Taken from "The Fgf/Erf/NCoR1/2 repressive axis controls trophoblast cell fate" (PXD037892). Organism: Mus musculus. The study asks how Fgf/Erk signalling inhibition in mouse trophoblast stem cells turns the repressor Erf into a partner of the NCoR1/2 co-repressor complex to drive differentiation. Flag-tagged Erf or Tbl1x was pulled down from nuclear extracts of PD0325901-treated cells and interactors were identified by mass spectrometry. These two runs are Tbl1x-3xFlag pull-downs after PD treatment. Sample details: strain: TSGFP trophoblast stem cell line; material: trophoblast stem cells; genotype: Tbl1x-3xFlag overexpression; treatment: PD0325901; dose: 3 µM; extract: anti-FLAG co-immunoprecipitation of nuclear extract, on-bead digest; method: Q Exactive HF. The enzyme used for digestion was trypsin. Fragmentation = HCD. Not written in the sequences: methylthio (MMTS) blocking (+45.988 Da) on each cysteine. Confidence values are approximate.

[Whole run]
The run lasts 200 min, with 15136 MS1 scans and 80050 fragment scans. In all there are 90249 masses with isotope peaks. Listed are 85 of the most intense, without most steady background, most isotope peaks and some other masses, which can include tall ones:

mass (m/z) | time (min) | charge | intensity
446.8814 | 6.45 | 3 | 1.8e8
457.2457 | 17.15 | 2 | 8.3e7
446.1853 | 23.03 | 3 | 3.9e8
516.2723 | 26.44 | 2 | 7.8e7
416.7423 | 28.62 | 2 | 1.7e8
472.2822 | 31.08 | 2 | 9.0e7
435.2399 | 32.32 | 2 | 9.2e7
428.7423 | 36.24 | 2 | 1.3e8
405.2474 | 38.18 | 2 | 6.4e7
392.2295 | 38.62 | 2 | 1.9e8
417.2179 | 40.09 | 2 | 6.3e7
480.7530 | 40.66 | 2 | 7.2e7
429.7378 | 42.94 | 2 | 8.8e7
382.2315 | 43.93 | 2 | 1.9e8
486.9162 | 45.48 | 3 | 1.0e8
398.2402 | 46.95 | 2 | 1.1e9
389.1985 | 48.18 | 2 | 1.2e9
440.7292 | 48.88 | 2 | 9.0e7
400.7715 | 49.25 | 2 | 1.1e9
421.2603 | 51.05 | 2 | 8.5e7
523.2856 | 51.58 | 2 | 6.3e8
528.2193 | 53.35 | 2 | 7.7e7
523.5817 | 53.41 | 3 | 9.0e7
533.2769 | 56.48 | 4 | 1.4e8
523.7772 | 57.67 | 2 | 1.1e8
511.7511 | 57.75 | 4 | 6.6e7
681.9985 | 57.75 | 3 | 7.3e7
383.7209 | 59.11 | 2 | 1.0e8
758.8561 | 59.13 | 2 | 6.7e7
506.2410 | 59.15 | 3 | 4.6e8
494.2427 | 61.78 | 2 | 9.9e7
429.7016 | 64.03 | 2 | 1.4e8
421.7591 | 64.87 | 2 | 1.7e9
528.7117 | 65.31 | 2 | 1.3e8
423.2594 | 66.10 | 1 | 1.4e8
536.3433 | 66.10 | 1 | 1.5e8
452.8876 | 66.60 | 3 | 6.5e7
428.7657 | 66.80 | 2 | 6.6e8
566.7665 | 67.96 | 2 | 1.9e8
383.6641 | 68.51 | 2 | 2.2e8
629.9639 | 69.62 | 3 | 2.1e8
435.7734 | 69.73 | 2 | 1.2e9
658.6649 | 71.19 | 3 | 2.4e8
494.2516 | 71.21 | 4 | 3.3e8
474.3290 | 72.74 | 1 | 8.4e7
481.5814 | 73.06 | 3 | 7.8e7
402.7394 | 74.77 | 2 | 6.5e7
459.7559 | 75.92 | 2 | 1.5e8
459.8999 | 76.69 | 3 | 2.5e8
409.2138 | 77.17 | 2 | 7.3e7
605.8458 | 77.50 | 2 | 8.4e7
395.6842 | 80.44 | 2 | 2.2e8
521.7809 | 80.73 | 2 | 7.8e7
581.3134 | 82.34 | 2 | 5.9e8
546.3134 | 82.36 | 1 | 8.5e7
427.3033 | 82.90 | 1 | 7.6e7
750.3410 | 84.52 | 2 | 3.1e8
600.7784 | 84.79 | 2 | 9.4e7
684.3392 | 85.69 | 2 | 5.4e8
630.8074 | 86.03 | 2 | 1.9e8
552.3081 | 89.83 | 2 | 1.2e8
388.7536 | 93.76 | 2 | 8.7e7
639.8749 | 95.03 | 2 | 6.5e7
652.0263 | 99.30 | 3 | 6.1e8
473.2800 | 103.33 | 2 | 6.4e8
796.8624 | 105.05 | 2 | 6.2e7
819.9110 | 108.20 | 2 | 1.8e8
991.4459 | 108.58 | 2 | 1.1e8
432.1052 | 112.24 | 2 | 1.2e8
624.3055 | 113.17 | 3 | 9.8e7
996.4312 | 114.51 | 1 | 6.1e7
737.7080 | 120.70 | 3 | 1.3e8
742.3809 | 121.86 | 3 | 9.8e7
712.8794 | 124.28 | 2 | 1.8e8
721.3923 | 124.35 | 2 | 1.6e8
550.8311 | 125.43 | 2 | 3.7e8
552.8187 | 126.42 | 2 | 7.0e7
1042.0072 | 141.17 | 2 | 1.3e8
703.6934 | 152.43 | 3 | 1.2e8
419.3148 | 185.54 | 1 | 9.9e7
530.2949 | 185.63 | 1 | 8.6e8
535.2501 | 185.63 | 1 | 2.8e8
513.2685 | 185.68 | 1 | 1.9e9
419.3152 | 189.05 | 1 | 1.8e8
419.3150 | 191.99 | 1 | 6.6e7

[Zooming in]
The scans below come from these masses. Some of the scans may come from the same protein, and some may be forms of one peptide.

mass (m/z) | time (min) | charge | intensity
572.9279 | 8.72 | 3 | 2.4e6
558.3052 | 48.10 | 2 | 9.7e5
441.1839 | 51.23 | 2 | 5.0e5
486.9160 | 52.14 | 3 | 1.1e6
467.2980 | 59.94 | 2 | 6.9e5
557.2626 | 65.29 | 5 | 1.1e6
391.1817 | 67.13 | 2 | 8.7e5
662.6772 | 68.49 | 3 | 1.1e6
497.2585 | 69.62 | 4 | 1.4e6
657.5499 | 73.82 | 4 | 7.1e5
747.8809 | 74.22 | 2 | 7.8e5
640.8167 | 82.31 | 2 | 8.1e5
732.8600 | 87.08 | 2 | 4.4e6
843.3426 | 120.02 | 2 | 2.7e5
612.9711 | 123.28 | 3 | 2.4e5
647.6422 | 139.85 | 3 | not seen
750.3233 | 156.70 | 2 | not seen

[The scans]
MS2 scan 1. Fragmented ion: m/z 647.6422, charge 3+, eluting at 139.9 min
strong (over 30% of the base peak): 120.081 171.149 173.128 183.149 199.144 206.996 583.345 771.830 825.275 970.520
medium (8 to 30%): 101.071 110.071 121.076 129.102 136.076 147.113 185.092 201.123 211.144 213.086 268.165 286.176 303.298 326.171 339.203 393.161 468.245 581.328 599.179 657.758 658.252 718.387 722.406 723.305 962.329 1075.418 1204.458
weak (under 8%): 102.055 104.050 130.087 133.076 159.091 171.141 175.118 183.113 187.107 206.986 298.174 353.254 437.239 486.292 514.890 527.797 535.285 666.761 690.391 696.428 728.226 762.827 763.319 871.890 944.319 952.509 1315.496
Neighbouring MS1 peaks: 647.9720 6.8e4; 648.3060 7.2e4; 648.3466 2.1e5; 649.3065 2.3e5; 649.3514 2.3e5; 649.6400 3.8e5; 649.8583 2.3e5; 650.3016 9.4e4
Ions assigned: {"147.11": "y1 +K", "393.16": "y3 +PC", "599.18": "y5 +CG", "728.23": "y6 +E", "825.28": "y7 +P", "962.33": "y8 +H", "1075.42": "y9 +I", "1204.46": "y10 +E", "666.76": "y11 2+ +Q", "723.31": "y12 2+ +L", "771.83": "y13 2+ +P", "871.89": "y15 2+ +SL", "199.14": "b2 +VV", "286.18": "b3 +S", "129.10": "y1-H2O", "130.09": "y1-NH3", "944.32": "y8-H2O", "1315.50": "y11-NH3", "657.76": "y11-H2O 2+", "658.25": "y11-NH3 2+", "762.83": "y13-H2O 2+", "763.32": "y13-NH3 2+", "268.17": "b3-H2O", "171.15": "a2", "173.13": "internal SL-CO", "183.11": "internal SL-H2O", "183.15": "internal LP-CO", "187.11": "internal VS", "201.12": "internal SL", "211.14": "internal LP", "298.17": "internal SLP", "339.20": "internal PLQ", "468.25": "internal PLQE", "581.33": "internal PLQEI", "718.39": "internal PLQEIH", "101.07": "Q immonium", "102.06": "E immonium", "110.07": "H immonium"}
Rank 1: VVSLPLQEIHPECGPCK (confidence 0.99)
Source protein: General transcription factor 3C polypeptide 1 (Gtf3c1, Q8K284)

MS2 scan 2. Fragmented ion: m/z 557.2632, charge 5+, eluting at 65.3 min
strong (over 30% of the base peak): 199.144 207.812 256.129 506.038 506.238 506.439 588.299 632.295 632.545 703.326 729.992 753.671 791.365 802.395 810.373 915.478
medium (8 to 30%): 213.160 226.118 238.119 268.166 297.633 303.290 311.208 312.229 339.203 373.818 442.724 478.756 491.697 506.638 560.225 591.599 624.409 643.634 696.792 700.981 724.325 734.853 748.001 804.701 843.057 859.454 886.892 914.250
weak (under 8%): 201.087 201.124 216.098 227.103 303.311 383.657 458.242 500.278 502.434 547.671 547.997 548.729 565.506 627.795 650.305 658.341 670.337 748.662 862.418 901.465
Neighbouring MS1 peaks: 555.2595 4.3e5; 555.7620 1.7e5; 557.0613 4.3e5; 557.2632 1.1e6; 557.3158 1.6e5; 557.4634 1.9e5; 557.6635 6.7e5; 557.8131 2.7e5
Ions assigned: {"297.63": "y4 2+", "383.66": "y6 2+ +GD", "491.70": "y8 2+ +SE", "560.23": "y9 2+ +H", "373.82": "y9 3+", "696.79": "y12 2+ +SSV", "886.89": "y16 2+", "591.60": "y16 3+", "643.63": "y17 3+ +R", "700.98": "y19 3+ +GD", "729.99": "y20 3+ +S", "753.67": "y21 3+ +A", "791.37": "y22 3+ +L", "810.37": "y23 3+ +G", "506.04": "y24 5+ +P", "256.13": "b3 +SPA", "238.12": "b3-H2O", "216.10": "internal ASG", "226.12": "internal APG", "268.17": "internal PGL", "339.20": "internal APGL", "506.24": "y24 5+ M+1", "506.44": "y24 5+ M+2", "506.64": "y24 5+ M+3"}
Rank 1: SPAPGLASGDRPPSVSSVHSEGDCNRR isolated at M+1 (confidence 0.99)
Source protein: Nuclear receptor corepressor 2 (Ncor2, Q9WU42)

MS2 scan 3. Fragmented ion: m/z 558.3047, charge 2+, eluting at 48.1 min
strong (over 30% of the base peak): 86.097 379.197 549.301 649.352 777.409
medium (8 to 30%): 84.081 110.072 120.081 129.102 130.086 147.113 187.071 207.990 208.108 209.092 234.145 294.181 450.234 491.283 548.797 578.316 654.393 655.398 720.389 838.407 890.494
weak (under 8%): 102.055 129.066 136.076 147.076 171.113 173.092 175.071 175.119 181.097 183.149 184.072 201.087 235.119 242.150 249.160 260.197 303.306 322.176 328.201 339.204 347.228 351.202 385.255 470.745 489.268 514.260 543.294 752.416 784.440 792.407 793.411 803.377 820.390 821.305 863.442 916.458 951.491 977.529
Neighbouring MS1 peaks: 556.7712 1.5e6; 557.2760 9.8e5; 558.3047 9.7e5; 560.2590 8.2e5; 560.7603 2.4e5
Ions assigned: {"147.11": "y1 +K", "260.20": "y2 +L", "347.23": "y3 +S", "491.28": "y5 +GS", "578.32": "y6 +S", "649.35": "y7 +A", "720.39": "y8 +A", "777.41": "y9 +G", "890.49": "y10 +L", "339.20": "b3 +QPL", "129.10": "y1-H2O", "130.09": "y1-NH3", "208.11": "b2-H2O", "209.09": "b2-NH3", "322.18": "b3-NH3", "379.20": "b4-NH3", "450.23": "b5-NH3", "838.41": "b10-H2O", "951.49": "b11-H2O", "549.30": "prec-H2O 2+", "129.07": "internal GA", "147.08": "internal SS-CO", "171.11": "internal LG", "175.07": "internal SS", "242.15": "internal LGA", "84.08": "K-NH3 immonium", "86.10": "L/I immonium"}
Rank 1: QPLGAASGSSLK (confidence 0.99)
Source protein: Nuclear receptor coactivator 5 (Ncoa5, Q91W39)

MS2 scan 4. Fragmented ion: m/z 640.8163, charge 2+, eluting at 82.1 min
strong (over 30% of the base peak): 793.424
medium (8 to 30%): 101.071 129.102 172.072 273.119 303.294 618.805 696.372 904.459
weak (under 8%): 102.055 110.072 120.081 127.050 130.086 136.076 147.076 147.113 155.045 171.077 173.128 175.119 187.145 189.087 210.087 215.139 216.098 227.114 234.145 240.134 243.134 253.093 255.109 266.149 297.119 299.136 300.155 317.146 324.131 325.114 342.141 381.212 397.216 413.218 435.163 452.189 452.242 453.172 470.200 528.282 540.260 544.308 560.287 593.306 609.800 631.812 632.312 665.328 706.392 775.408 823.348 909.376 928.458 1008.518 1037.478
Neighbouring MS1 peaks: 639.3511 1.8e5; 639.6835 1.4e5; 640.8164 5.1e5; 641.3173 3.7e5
Ions assigned: {"147.11": "y1 +K", "234.15": "y2 +S", "381.21": "y3 +F", "528.28": "y4 +F", "696.37": "y6 +PA", "793.42": "y7 +P", "397.22": "y7 2+", "1008.52": "y9 +SQ", "172.07": "b2 +GN", "273.12": "b3 +T", "129.10": "y1-H2O", "130.09": "y1-NH3", "775.41": "y7-H2O", "904.46": "y8-NH3", "452.24": "y8-H2O 2+", "155.05": "b2-NH3", "255.11": "b3-H2O", "342.14": "b4-H2O", "470.20": "b5-H2O", "631.81": "prec-H2O 2+", "171.08": "internal TS-H2O", "189.09": "internal TS", "216.10": "internal NT", "266.15": "internal PPA", "299.14": "internal TSQ-H2O", "317.15": "internal TSQ", "413.22": "internal PPAF", "560.29": "internal PPAFF", "101.07": "Q immonium", "120.08": "F immonium"}
Rank 1: GNTSQPPAFFSK (confidence 0.99)
Source protein: Nuclear receptor corepressor 2 (Ncor2, Q9WU42)

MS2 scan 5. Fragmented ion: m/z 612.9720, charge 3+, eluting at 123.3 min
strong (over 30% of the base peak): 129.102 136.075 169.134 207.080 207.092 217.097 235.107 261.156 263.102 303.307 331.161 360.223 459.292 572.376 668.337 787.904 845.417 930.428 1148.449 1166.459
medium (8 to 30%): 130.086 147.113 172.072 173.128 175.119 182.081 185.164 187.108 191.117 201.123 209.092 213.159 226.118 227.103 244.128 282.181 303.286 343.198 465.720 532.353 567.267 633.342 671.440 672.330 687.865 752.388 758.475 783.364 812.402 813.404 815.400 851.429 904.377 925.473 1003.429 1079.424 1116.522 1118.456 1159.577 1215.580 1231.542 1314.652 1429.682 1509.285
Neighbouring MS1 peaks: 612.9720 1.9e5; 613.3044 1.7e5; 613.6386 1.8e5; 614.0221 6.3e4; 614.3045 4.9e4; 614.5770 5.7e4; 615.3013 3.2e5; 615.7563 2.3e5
Ions assigned: {"147.11": "y1 +K", "261.16": "y2 +N", "360.22": "y3 +V", "459.29": "y4 +V", "572.38": "y5 +I", "671.44": "y6 +V", "758.48": "y7 +S", "687.87": "y12 2+", "752.39": "y13 2+ +E", "787.90": "y14 2+ +A", "845.42": "y15 2+ +D", "263.10": "b2 +FD", "815.40": "b7", "930.43": "b8 +D", "465.72": "b8 2+", "1079.42": "b9 +C", "1166.46": "b10 +S", "129.10": "y1-H2O", "130.09": "y1-NH3", "244.13": "y2-NH3", "343.20": "y3-NH3", "1148.45": "b10-H2O", "235.11": "a2", "185.16": "internal VI-CO", "187.11": "internal SV", "213.16": "internal VI"}
Rank 1: FDAERPVDCSVIVVNK (confidence 0.99)
Source protein: Nuclear receptor coactivator 5 (Ncoa5, Q91W39)

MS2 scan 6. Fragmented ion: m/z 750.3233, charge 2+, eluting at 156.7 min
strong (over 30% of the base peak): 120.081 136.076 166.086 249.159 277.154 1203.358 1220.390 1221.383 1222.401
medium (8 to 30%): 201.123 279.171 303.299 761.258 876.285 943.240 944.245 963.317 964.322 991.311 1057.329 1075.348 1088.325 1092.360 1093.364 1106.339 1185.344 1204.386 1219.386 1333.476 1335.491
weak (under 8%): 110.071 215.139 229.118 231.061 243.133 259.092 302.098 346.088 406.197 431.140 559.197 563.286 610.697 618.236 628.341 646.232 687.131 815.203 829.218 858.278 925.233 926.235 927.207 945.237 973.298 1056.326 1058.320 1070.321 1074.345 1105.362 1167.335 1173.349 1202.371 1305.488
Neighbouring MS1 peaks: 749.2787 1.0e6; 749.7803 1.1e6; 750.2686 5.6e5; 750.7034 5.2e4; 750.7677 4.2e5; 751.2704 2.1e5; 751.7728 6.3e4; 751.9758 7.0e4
Ions assigned: none made
Rank 1: not identified

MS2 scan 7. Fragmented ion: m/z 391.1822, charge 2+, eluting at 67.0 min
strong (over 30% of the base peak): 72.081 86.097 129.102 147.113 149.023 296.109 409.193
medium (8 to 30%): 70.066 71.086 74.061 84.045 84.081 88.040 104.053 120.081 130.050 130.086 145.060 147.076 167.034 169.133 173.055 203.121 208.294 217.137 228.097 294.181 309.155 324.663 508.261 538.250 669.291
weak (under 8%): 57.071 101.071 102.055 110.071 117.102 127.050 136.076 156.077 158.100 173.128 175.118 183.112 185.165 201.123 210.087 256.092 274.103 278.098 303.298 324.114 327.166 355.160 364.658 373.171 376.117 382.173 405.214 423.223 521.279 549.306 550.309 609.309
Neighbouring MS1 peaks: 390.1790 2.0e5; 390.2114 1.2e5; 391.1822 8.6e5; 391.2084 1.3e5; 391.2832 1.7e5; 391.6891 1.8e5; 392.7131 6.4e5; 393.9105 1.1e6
Ions assigned: {"147.11": "y1 +K", "296.11": "y2 +C", "409.19": "y3 +L", "508.26": "y4 +V", "609.31": "y5 +T", "173.06": "b2 +DG", "274.10": "b3 +T", "373.17": "b4 +V", "129.10": "y1-H2O", "130.09": "y1-NH3", "278.10": "y2-H2O", "324.66": "y6-H2O 2+", "256.09": "b3-H2O", "355.16": "b4-H2O", "88.04": "a1", "145.06": "a2", "382.17": "prec-H2O 2+", "173.13": "internal TV-CO", "183.11": "internal TV-H2O", "201.12": "internal TV", "72.08": "V immonium", "74.06": "T immonium", "84.08": "K-NH3 immonium", "86.10": "L/I immonium"}
Rank 1: DGTVLCK (confidence 0.99)
Source protein: Transgelin-2 (Tagln2, Q9WVA4) (or a close relative)

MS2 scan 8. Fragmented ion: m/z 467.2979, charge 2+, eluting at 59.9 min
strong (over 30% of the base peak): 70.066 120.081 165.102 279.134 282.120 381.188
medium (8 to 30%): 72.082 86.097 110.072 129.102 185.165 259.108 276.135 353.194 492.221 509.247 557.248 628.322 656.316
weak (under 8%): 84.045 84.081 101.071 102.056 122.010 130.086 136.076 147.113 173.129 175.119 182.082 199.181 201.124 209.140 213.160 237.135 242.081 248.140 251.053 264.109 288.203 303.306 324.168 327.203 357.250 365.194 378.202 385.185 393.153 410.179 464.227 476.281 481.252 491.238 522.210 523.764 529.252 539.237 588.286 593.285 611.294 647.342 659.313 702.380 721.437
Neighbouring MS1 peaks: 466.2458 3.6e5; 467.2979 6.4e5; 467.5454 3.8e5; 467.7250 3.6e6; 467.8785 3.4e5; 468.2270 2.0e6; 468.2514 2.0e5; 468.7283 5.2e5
Ions assigned: {"147.11": "y1 +K", "357.25": "y3 +PL", "721.44": "y6 +NLH", "213.16": "b2 +VL", "327.20": "b3 +N", "129.10": "y1-H2O", "130.09": "y1-NH3", "185.17": "a2", "70.07": "P immonium", "72.08": "V immonium", "84.08": "K-NH3 immonium", "86.10": "L/I immonium", "110.07": "H immonium"}
Rank 1: VLNLHPLK (confidence 0.90)
Source protein: General transcription factor 3C polypeptide 1 (Gtf3c1, Q8K284)

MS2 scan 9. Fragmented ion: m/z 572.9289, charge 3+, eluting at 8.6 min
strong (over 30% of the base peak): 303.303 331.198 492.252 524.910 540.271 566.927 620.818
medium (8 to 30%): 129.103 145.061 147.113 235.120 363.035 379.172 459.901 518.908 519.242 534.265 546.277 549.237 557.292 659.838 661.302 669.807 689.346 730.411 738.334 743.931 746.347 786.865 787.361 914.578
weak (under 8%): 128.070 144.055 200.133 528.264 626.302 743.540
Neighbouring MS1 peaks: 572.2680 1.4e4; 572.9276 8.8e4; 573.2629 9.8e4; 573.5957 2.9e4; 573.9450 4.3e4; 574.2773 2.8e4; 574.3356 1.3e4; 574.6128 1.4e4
Ions assigned: {"147.11": "y1 +K", "331.20": "y3 +PS", "557.29": "y5 +PE", "669.81": "y12 2+", "738.33": "y13 2+ +H", "786.87": "y14 2+ +P", "524.91": "y14 3+", "145.06": "b2 +GS", "379.17": "b4 +PH", "129.10": "y1-H2O", "620.82": "y12-H3PO4 2+", "661.30": "y12-NH3 2+", "689.35": "y13-H3PO4 2+", "540.27": "prec-H3PO4 3+", "566.93": "prec-H2O 3+", "787.36": "y14 2+ M+1"}
Rank 1: GSPHSEGGKRS[Phospho]PEPSK (confidence 0.70); GSPHS[Phospho]EGGKRSPEPSK (confidence 0.10)
Source protein: Nuclear receptor corepressor 2 (Ncor2, Q9WU42), if the peptide is right

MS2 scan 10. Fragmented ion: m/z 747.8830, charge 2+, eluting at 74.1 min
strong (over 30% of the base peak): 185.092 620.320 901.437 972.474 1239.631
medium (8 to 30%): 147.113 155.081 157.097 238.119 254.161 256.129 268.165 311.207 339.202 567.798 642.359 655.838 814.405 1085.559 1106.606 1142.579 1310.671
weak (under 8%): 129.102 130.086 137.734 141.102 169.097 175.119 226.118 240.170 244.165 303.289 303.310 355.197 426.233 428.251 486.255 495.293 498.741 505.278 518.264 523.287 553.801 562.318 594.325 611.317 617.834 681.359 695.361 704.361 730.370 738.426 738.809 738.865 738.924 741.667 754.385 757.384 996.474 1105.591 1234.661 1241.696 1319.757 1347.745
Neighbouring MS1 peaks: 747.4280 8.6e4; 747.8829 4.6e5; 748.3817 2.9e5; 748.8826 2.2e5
Ions assigned: {"486.26": "y5", "642.36": "y6 +R", "757.38": "y7 +D", "814.41": "y8 +G", "901.44": "y9 +S", "972.47": "y10 +A", "1085.56": "y11 +L", "1142.58": "y12 +G", "1239.63": "y13 +P", "620.32": "y13 2+", "1310.67": "y14 +A", "655.84": "y14 2+", "704.36": "y15 2+ +P", "185.09": "b2 +SP", "256.13": "b3 +A", "523.29": "b6 +PGL", "594.33": "b7 +A", "681.36": "b8 +S", "695.36": "b15 2+", "611.32": "y13-H2O 2+", "238.12": "b3-H2O", "505.28": "b6-H2O", "157.10": "a2", "495.29": "a6", "141.10": "internal PA-CO", "155.08": "internal PG", "169.10": "internal PA", "226.12": "internal APG", "254.16": "internal RP", "268.17": "internal PGL", "339.20": "internal APGL", "426.23": "internal PGLAS"}
Rank 1: SPAPGLASGDRPPSVS (confidence 0.99)
Source protein: Nuclear receptor corepressor 2 (Ncor2, Q9WU42)

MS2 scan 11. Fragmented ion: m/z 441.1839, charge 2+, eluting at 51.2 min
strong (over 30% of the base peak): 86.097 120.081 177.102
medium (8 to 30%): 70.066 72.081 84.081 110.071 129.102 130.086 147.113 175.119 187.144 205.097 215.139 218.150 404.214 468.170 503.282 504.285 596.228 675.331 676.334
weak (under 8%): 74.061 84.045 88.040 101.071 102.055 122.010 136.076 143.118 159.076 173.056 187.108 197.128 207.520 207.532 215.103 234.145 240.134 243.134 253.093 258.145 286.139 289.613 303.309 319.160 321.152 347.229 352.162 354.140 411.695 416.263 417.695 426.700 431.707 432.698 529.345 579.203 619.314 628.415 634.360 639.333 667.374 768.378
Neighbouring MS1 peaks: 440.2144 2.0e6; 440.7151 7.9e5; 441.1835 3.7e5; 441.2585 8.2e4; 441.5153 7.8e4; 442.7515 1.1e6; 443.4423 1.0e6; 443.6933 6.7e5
Ions assigned: {"175.12": "y1 +R", "468.17": "y4 +GSC", "596.23": "y5 +Q", "173.06": "b2 +DG", "286.14": "b3 +I", "579.20": "y5-NH3", "289.61": "y5-H2O 2+", "88.04": "a1", "258.15": "a3", "84.05": "Q-NH3 immonium", "86.10": "L/I immonium", "101.07": "Q immonium"}
Rank 1: DGIQGSCR (confidence 0.90)
Source protein: General transcription factor 3C polypeptide 1 (Gtf3c1, Q8K284)

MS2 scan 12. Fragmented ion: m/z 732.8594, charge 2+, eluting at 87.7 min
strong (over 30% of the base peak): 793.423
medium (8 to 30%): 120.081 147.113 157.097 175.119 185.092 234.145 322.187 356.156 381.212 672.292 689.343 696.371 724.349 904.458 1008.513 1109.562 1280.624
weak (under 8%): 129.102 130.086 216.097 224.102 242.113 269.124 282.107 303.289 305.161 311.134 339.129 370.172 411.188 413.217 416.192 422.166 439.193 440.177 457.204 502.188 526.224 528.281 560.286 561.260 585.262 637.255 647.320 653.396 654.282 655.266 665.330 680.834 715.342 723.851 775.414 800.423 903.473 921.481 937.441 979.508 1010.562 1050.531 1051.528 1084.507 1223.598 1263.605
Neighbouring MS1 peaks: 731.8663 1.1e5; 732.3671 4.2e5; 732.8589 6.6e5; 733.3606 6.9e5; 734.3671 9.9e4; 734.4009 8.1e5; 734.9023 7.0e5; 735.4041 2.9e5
Relative to scan 4, this peptide measures about 184.09 Da heavier. The peaks in common include scan 4's y1, y2, y3, y4, y6, y7 and y9. Shifted by that mass: that scan's b2 to 356.16 (b4 here), b3 to 457.20 (b5 here).
Ions assigned: {"147.11": "y1 +K", "234.15": "y2 +S", "381.21": "y3 +F", "528.28": "y4 +F", "696.37": "y6 +PA", "793.42": "y7 +P", "921.48": "y8 +Q", "1008.51": "y9 +S", "1109.56": "y10 +T", "1223.60": "y11 +N", "1280.62": "y12 +G", "689.34": "y13 2+ +P", "185.09": "b2 +SP", "242.11": "b3 +G", "356.16": "b4 +N", "457.20": "b5 +T", "672.29": "b7 +SQ", "937.44": "b10 +PPA", "1084.51": "b11 +F", "129.10": "y1-H2O", "130.09": "y1-NH3", "775.41": "y7-H2O", "903.47": "y8-H2O", "904.46": "y8-NH3", "1263.61": "y12-NH3", "680.83": "y13-NH3 2+", "224.10": "b3-H2O", "339.13": "b4-NH3", "439.19": "b5-H2O", "440.18": "b5-NH3", "526.22": "b6-H2O", "654.28": "b7-H2O", "655.27": "b7-NH3", "157.10": "a2", "723.85": "prec-H2O 2+", "724.35": "prec-NH3 2+", "216.10": "internal NT", "269.12": "internal PGN", "370.17": "internal PGNT", "413.22": "internal PPAF", "560.29": "internal PPAFF", "585.26": "internal PGNTSQ", "647.32": "internal PPAFFS", "120.08": "F immonium"}
Rank 1: SPGNTSQPPAFFSK (confidence 0.99)
Source protein: Nuclear receptor corepressor 2 (Ncor2, Q9WU42)

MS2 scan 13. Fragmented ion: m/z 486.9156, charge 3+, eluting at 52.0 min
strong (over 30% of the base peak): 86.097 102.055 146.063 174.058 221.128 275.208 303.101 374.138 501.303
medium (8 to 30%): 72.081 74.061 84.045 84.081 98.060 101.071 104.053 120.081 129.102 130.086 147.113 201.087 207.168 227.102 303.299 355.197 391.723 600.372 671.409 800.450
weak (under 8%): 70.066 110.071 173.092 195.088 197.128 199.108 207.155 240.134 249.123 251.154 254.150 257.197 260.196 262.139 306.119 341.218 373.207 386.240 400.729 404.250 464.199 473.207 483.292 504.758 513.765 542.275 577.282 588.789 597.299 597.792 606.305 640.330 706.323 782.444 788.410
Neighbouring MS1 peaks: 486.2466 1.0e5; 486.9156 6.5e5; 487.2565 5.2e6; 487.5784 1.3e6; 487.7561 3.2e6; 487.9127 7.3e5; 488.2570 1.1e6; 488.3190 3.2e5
Ions assigned: {"147.11": "y1 +K", "74.06": "y1 2+", "262.14": "y2 +D", "464.20": "y4 +SD", "577.28": "y5 +I", "706.32": "y6 +E", "355.20": "b3 +KPE", "640.33": "b6 +PST", "129.10": "y1-H2O", "130.09": "y1-NH3", "70.07": "P immonium", "84.05": "E-H2O immonium", "84.08": "K-NH3 immonium", "86.10": "L/I immonium", "102.06": "E immonium"}
Rank 1: KPEPSTLEISDDK (confidence 0.90)
Source protein: OTU domain-containing protein 4 (Otud4, B2RRE7)

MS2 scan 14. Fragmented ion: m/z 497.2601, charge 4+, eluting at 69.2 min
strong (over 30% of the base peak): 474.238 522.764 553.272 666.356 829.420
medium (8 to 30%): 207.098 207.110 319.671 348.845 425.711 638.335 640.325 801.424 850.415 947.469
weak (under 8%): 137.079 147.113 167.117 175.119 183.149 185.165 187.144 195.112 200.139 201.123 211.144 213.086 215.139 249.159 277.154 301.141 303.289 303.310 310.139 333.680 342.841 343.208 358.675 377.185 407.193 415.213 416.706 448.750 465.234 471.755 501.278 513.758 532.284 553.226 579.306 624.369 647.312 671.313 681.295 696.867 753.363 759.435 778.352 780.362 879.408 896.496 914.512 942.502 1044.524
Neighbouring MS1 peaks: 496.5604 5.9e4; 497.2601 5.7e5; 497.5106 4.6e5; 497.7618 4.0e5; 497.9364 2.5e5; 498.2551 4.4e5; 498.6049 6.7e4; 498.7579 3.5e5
Ions assigned: {"175.12": "y1 +R", "343.21": "y3 +PA", "501.28": "y5 +GT", "638.34": "y6 +H", "319.67": "y6 2+", "753.36": "y7 +D", "377.19": "y7 2+", "850.42": "y8 +P", "425.71": "y8 2+", "947.47": "y9 +P", "474.24": "y9 2+", "1044.52": "y10 +P", "522.76": "y10 2+", "348.85": "y10 3+", "579.31": "y11 2+ +L", "553.27": "b5", "666.36": "b6 +L", "333.68": "b6 2+", "829.42": "b7 +Y", "415.21": "b7 2+", "942.50": "b8 +L", "471.76": "b8 2+", "416.71": "y8-H2O 2+", "465.23": "y9-H2O 2+", "513.76": "y10-H2O 2+", "801.42": "a7", "914.51": "a8", "167.12": "internal PP-CO", "183.15": "internal LP-CO", "195.11": "internal PP", "211.14": "internal LP", "213.09": "internal PD", "249.16": "internal LY-CO", "277.15": "internal LY", "310.14": "internal PPD", "407.19": "internal PPPD"}
Rank 1: RPPSDLYLPPPDHGTPAR (confidence 0.99)
Source protein: Nuclear receptor corepressor 2 (Ncor2, Q9WU42)

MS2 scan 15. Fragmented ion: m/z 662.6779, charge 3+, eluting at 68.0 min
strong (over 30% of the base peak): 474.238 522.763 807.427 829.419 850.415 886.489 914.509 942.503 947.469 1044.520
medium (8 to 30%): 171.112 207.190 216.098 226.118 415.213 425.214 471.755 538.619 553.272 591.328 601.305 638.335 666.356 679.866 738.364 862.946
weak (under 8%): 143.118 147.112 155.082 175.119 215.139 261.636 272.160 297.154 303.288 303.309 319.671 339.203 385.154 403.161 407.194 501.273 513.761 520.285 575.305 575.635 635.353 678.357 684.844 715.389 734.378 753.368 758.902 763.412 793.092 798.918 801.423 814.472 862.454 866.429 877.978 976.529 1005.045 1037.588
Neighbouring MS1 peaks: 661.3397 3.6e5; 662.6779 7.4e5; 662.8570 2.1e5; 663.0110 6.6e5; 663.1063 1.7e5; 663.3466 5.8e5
The same neutral mass as scan 14, at another charge. Recurring here: that scan's y6, y6 2+, y7, y8, y9, y9 2+, y10 and y10 2+.
Ions assigned: {"175.12": "y1 +R", "501.27": "y5", "638.34": "y6 +H", "319.67": "y6 2+", "753.37": "y7 +D", "850.42": "y8 +P", "947.47": "y9 +P", "474.24": "y9 2+", "1044.52": "y10 +P", "522.76": "y10 2+", "553.27": "b5", "666.36": "b6 +L", "829.42": "b7 +Y", "415.21": "b7 2+", "942.50": "b8 +L", "471.76": "b8 2+", "520.29": "b9 2+ +P", "513.76": "y10-H2O 2+", "734.38": "b13-H2O 2+", "801.42": "a7", "914.51": "a8", "407.19": "internal PPPD"}
Rank 1: RPPSDLYLPPPDHGTPAR (confidence 0.99)
Source protein: Nuclear receptor corepressor 2 (Ncor2, Q9WU42)

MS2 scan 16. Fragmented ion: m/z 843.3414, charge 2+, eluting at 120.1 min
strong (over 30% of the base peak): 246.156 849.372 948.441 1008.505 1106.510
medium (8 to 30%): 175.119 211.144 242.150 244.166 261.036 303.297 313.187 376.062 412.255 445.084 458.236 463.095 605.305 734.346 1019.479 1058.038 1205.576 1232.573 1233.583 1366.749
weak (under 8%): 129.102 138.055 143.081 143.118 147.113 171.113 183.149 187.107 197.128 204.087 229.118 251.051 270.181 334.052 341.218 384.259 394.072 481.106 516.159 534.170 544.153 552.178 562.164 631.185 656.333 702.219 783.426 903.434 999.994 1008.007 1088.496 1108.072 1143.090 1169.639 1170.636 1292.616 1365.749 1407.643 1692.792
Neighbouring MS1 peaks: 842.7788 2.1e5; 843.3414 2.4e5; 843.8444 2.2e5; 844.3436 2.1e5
Ions assigned: {"175.12": "y1 +R", "246.16": "y2 +A", "458.24": "y4 +PD", "605.31": "y5 +F", "734.35": "y6 +E", "849.37": "y7 +D", "948.44": "y8 +V", "1019.48": "y9 +A", "1106.51": "y10 +S", "1205.58": "y11 +V", "1292.62": "y12 +S", "1407.64": "y13 +D", "394.07": "b3 +ECD", "481.11": "b4 +S", "1088.50": "y10-H2O", "261.04": "b2-H2O", "376.06": "b3-H2O", "463.10": "b4-H2O", "562.16": "b5-H2O", "251.05": "a2", "143.12": "internal AV-CO", "171.11": "internal AV", "187.11": "internal SV"}
Rank 1: ECDSVSAVDEFPDAR (confidence 0.99)
Source protein: OTU domain-containing protein 4 (Otud4, B2RRE7)

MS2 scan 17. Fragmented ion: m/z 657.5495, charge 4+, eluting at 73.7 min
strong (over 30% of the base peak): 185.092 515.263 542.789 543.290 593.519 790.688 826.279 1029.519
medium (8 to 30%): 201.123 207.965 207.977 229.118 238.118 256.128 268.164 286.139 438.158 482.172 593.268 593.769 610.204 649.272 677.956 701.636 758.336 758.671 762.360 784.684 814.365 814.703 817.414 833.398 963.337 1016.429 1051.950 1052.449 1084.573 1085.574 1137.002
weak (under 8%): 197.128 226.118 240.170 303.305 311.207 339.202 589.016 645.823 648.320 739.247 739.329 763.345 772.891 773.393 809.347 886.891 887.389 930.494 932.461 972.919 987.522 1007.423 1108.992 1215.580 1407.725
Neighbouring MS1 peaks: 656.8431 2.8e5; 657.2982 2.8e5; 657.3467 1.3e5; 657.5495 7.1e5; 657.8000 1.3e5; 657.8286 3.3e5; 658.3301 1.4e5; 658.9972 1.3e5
Ions assigned: {"438.16": "y3 +CNR", "610.20": "y5 +GD", "739.25": "y6 +E", "826.28": "y7 +S", "963.34": "y8 +H", "482.17": "y8 2+", "886.89": "y16 2+", "972.92": "y18 2+ +GD", "1016.43": "y19 2+ +S", "677.96": "y19 3+", "1051.95": "y20 2+ +A", "701.64": "y20 3+", "739.33": "y21 3+ +L", "1137.00": "y22 2+ +G", "758.34": "y22 3+", "790.69": "y23 3+ +P", "593.27": "y23 4+", "814.37": "y24 3+ +A", "185.09": "b2 +SP", "256.13": "b3 +A", "645.82": "b14 2+", "1007.42": "y19-H2O 2+", "238.12": "b3-H2O", "226.12": "internal APG", "268.16": "internal PGL", "339.20": "internal APGL", "593.52": "y23 4+ M+1", "593.77": "y23 4+ M+2", "758.67": "y22 3+ M+1", "814.70": "y24 3+ M+1", "887.39": "y16 2+ M+1", "1052.45": "y20 2+ M+1"}
Rank 1: SPAPGLASGDRPPSVSSVHSEGDCNR isolated at M+2 (confidence 0.99)
Source protein: Nuclear receptor corepressor 2 (Ncor2, Q9WU42)

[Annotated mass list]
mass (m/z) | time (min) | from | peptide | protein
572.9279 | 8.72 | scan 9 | GSPHSEGGKRS[Phospho]PEPSK (uncertain) | Ncor2, if the peptide is right
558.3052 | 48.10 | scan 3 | QPLGAASGSSLK | Ncoa5
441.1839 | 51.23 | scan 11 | DGIQGSCR | Gtf3c1
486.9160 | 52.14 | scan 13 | KPEPSTLEISDDK | Otud4
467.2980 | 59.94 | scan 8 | VLNLHPLK | Gtf3c1
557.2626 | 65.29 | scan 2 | SPAPGLASGDRPPSVSSVHSEGDCNRR isolated at M+1 | Ncor2
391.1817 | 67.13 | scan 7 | DGTVLCK | Tagln2 (or a close relative)
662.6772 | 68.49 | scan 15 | RPPSDLYLPPPDHGTPAR | Ncor2
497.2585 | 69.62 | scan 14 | RPPSDLYLPPPDHGTPAR | Ncor2
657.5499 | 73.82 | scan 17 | SPAPGLASGDRPPSVSSVHSEGDCNR isolated at M+2 | Ncor2
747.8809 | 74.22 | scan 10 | SPAPGLASGDRPPSVS | Ncor2
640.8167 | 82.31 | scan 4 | GNTSQPPAFFSK | Ncor2
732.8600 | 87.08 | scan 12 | SPGNTSQPPAFFSK | Ncor2
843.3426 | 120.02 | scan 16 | ECDSVSAVDEFPDAR | Otud4
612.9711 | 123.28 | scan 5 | FDAERPVDCSVIVVNK | Ncoa5
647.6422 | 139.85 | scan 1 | VVSLPLQEIHPECGPCK | Gtf3c1
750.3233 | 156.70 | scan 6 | unknown | -

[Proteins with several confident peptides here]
- Scans 1, 8 and 11: 3 peptides of General transcription factor 3C polypeptide 1 (Gtf3c1, Q8K284). These scans cover residues 108-115, 305-321 and 527-534 of its 2101 residues.
- Scans 2, 4, 10, 12, 14, 15 and 17: 6 peptides of Nuclear receptor corepressor 2 (Ncor2, Q9WU42). These scans cover residues 2133-2150, 2215-2228 and 2371-2397 of its 2472 residues. Scan 9 may belong here too.
- Scans 3 and 5: 2 peptides of Nuclear receptor coactivator 5 (Ncoa5, Q91W39). These scans cover residues 192-207 and 389-400 of its 579 residues.
- Scans 13 and 16: 2 peptides of OTU domain-containing protein 4 (Otud4, B2RRE7). These scans cover residues 526-538 and 897-911 of its 1107 residues.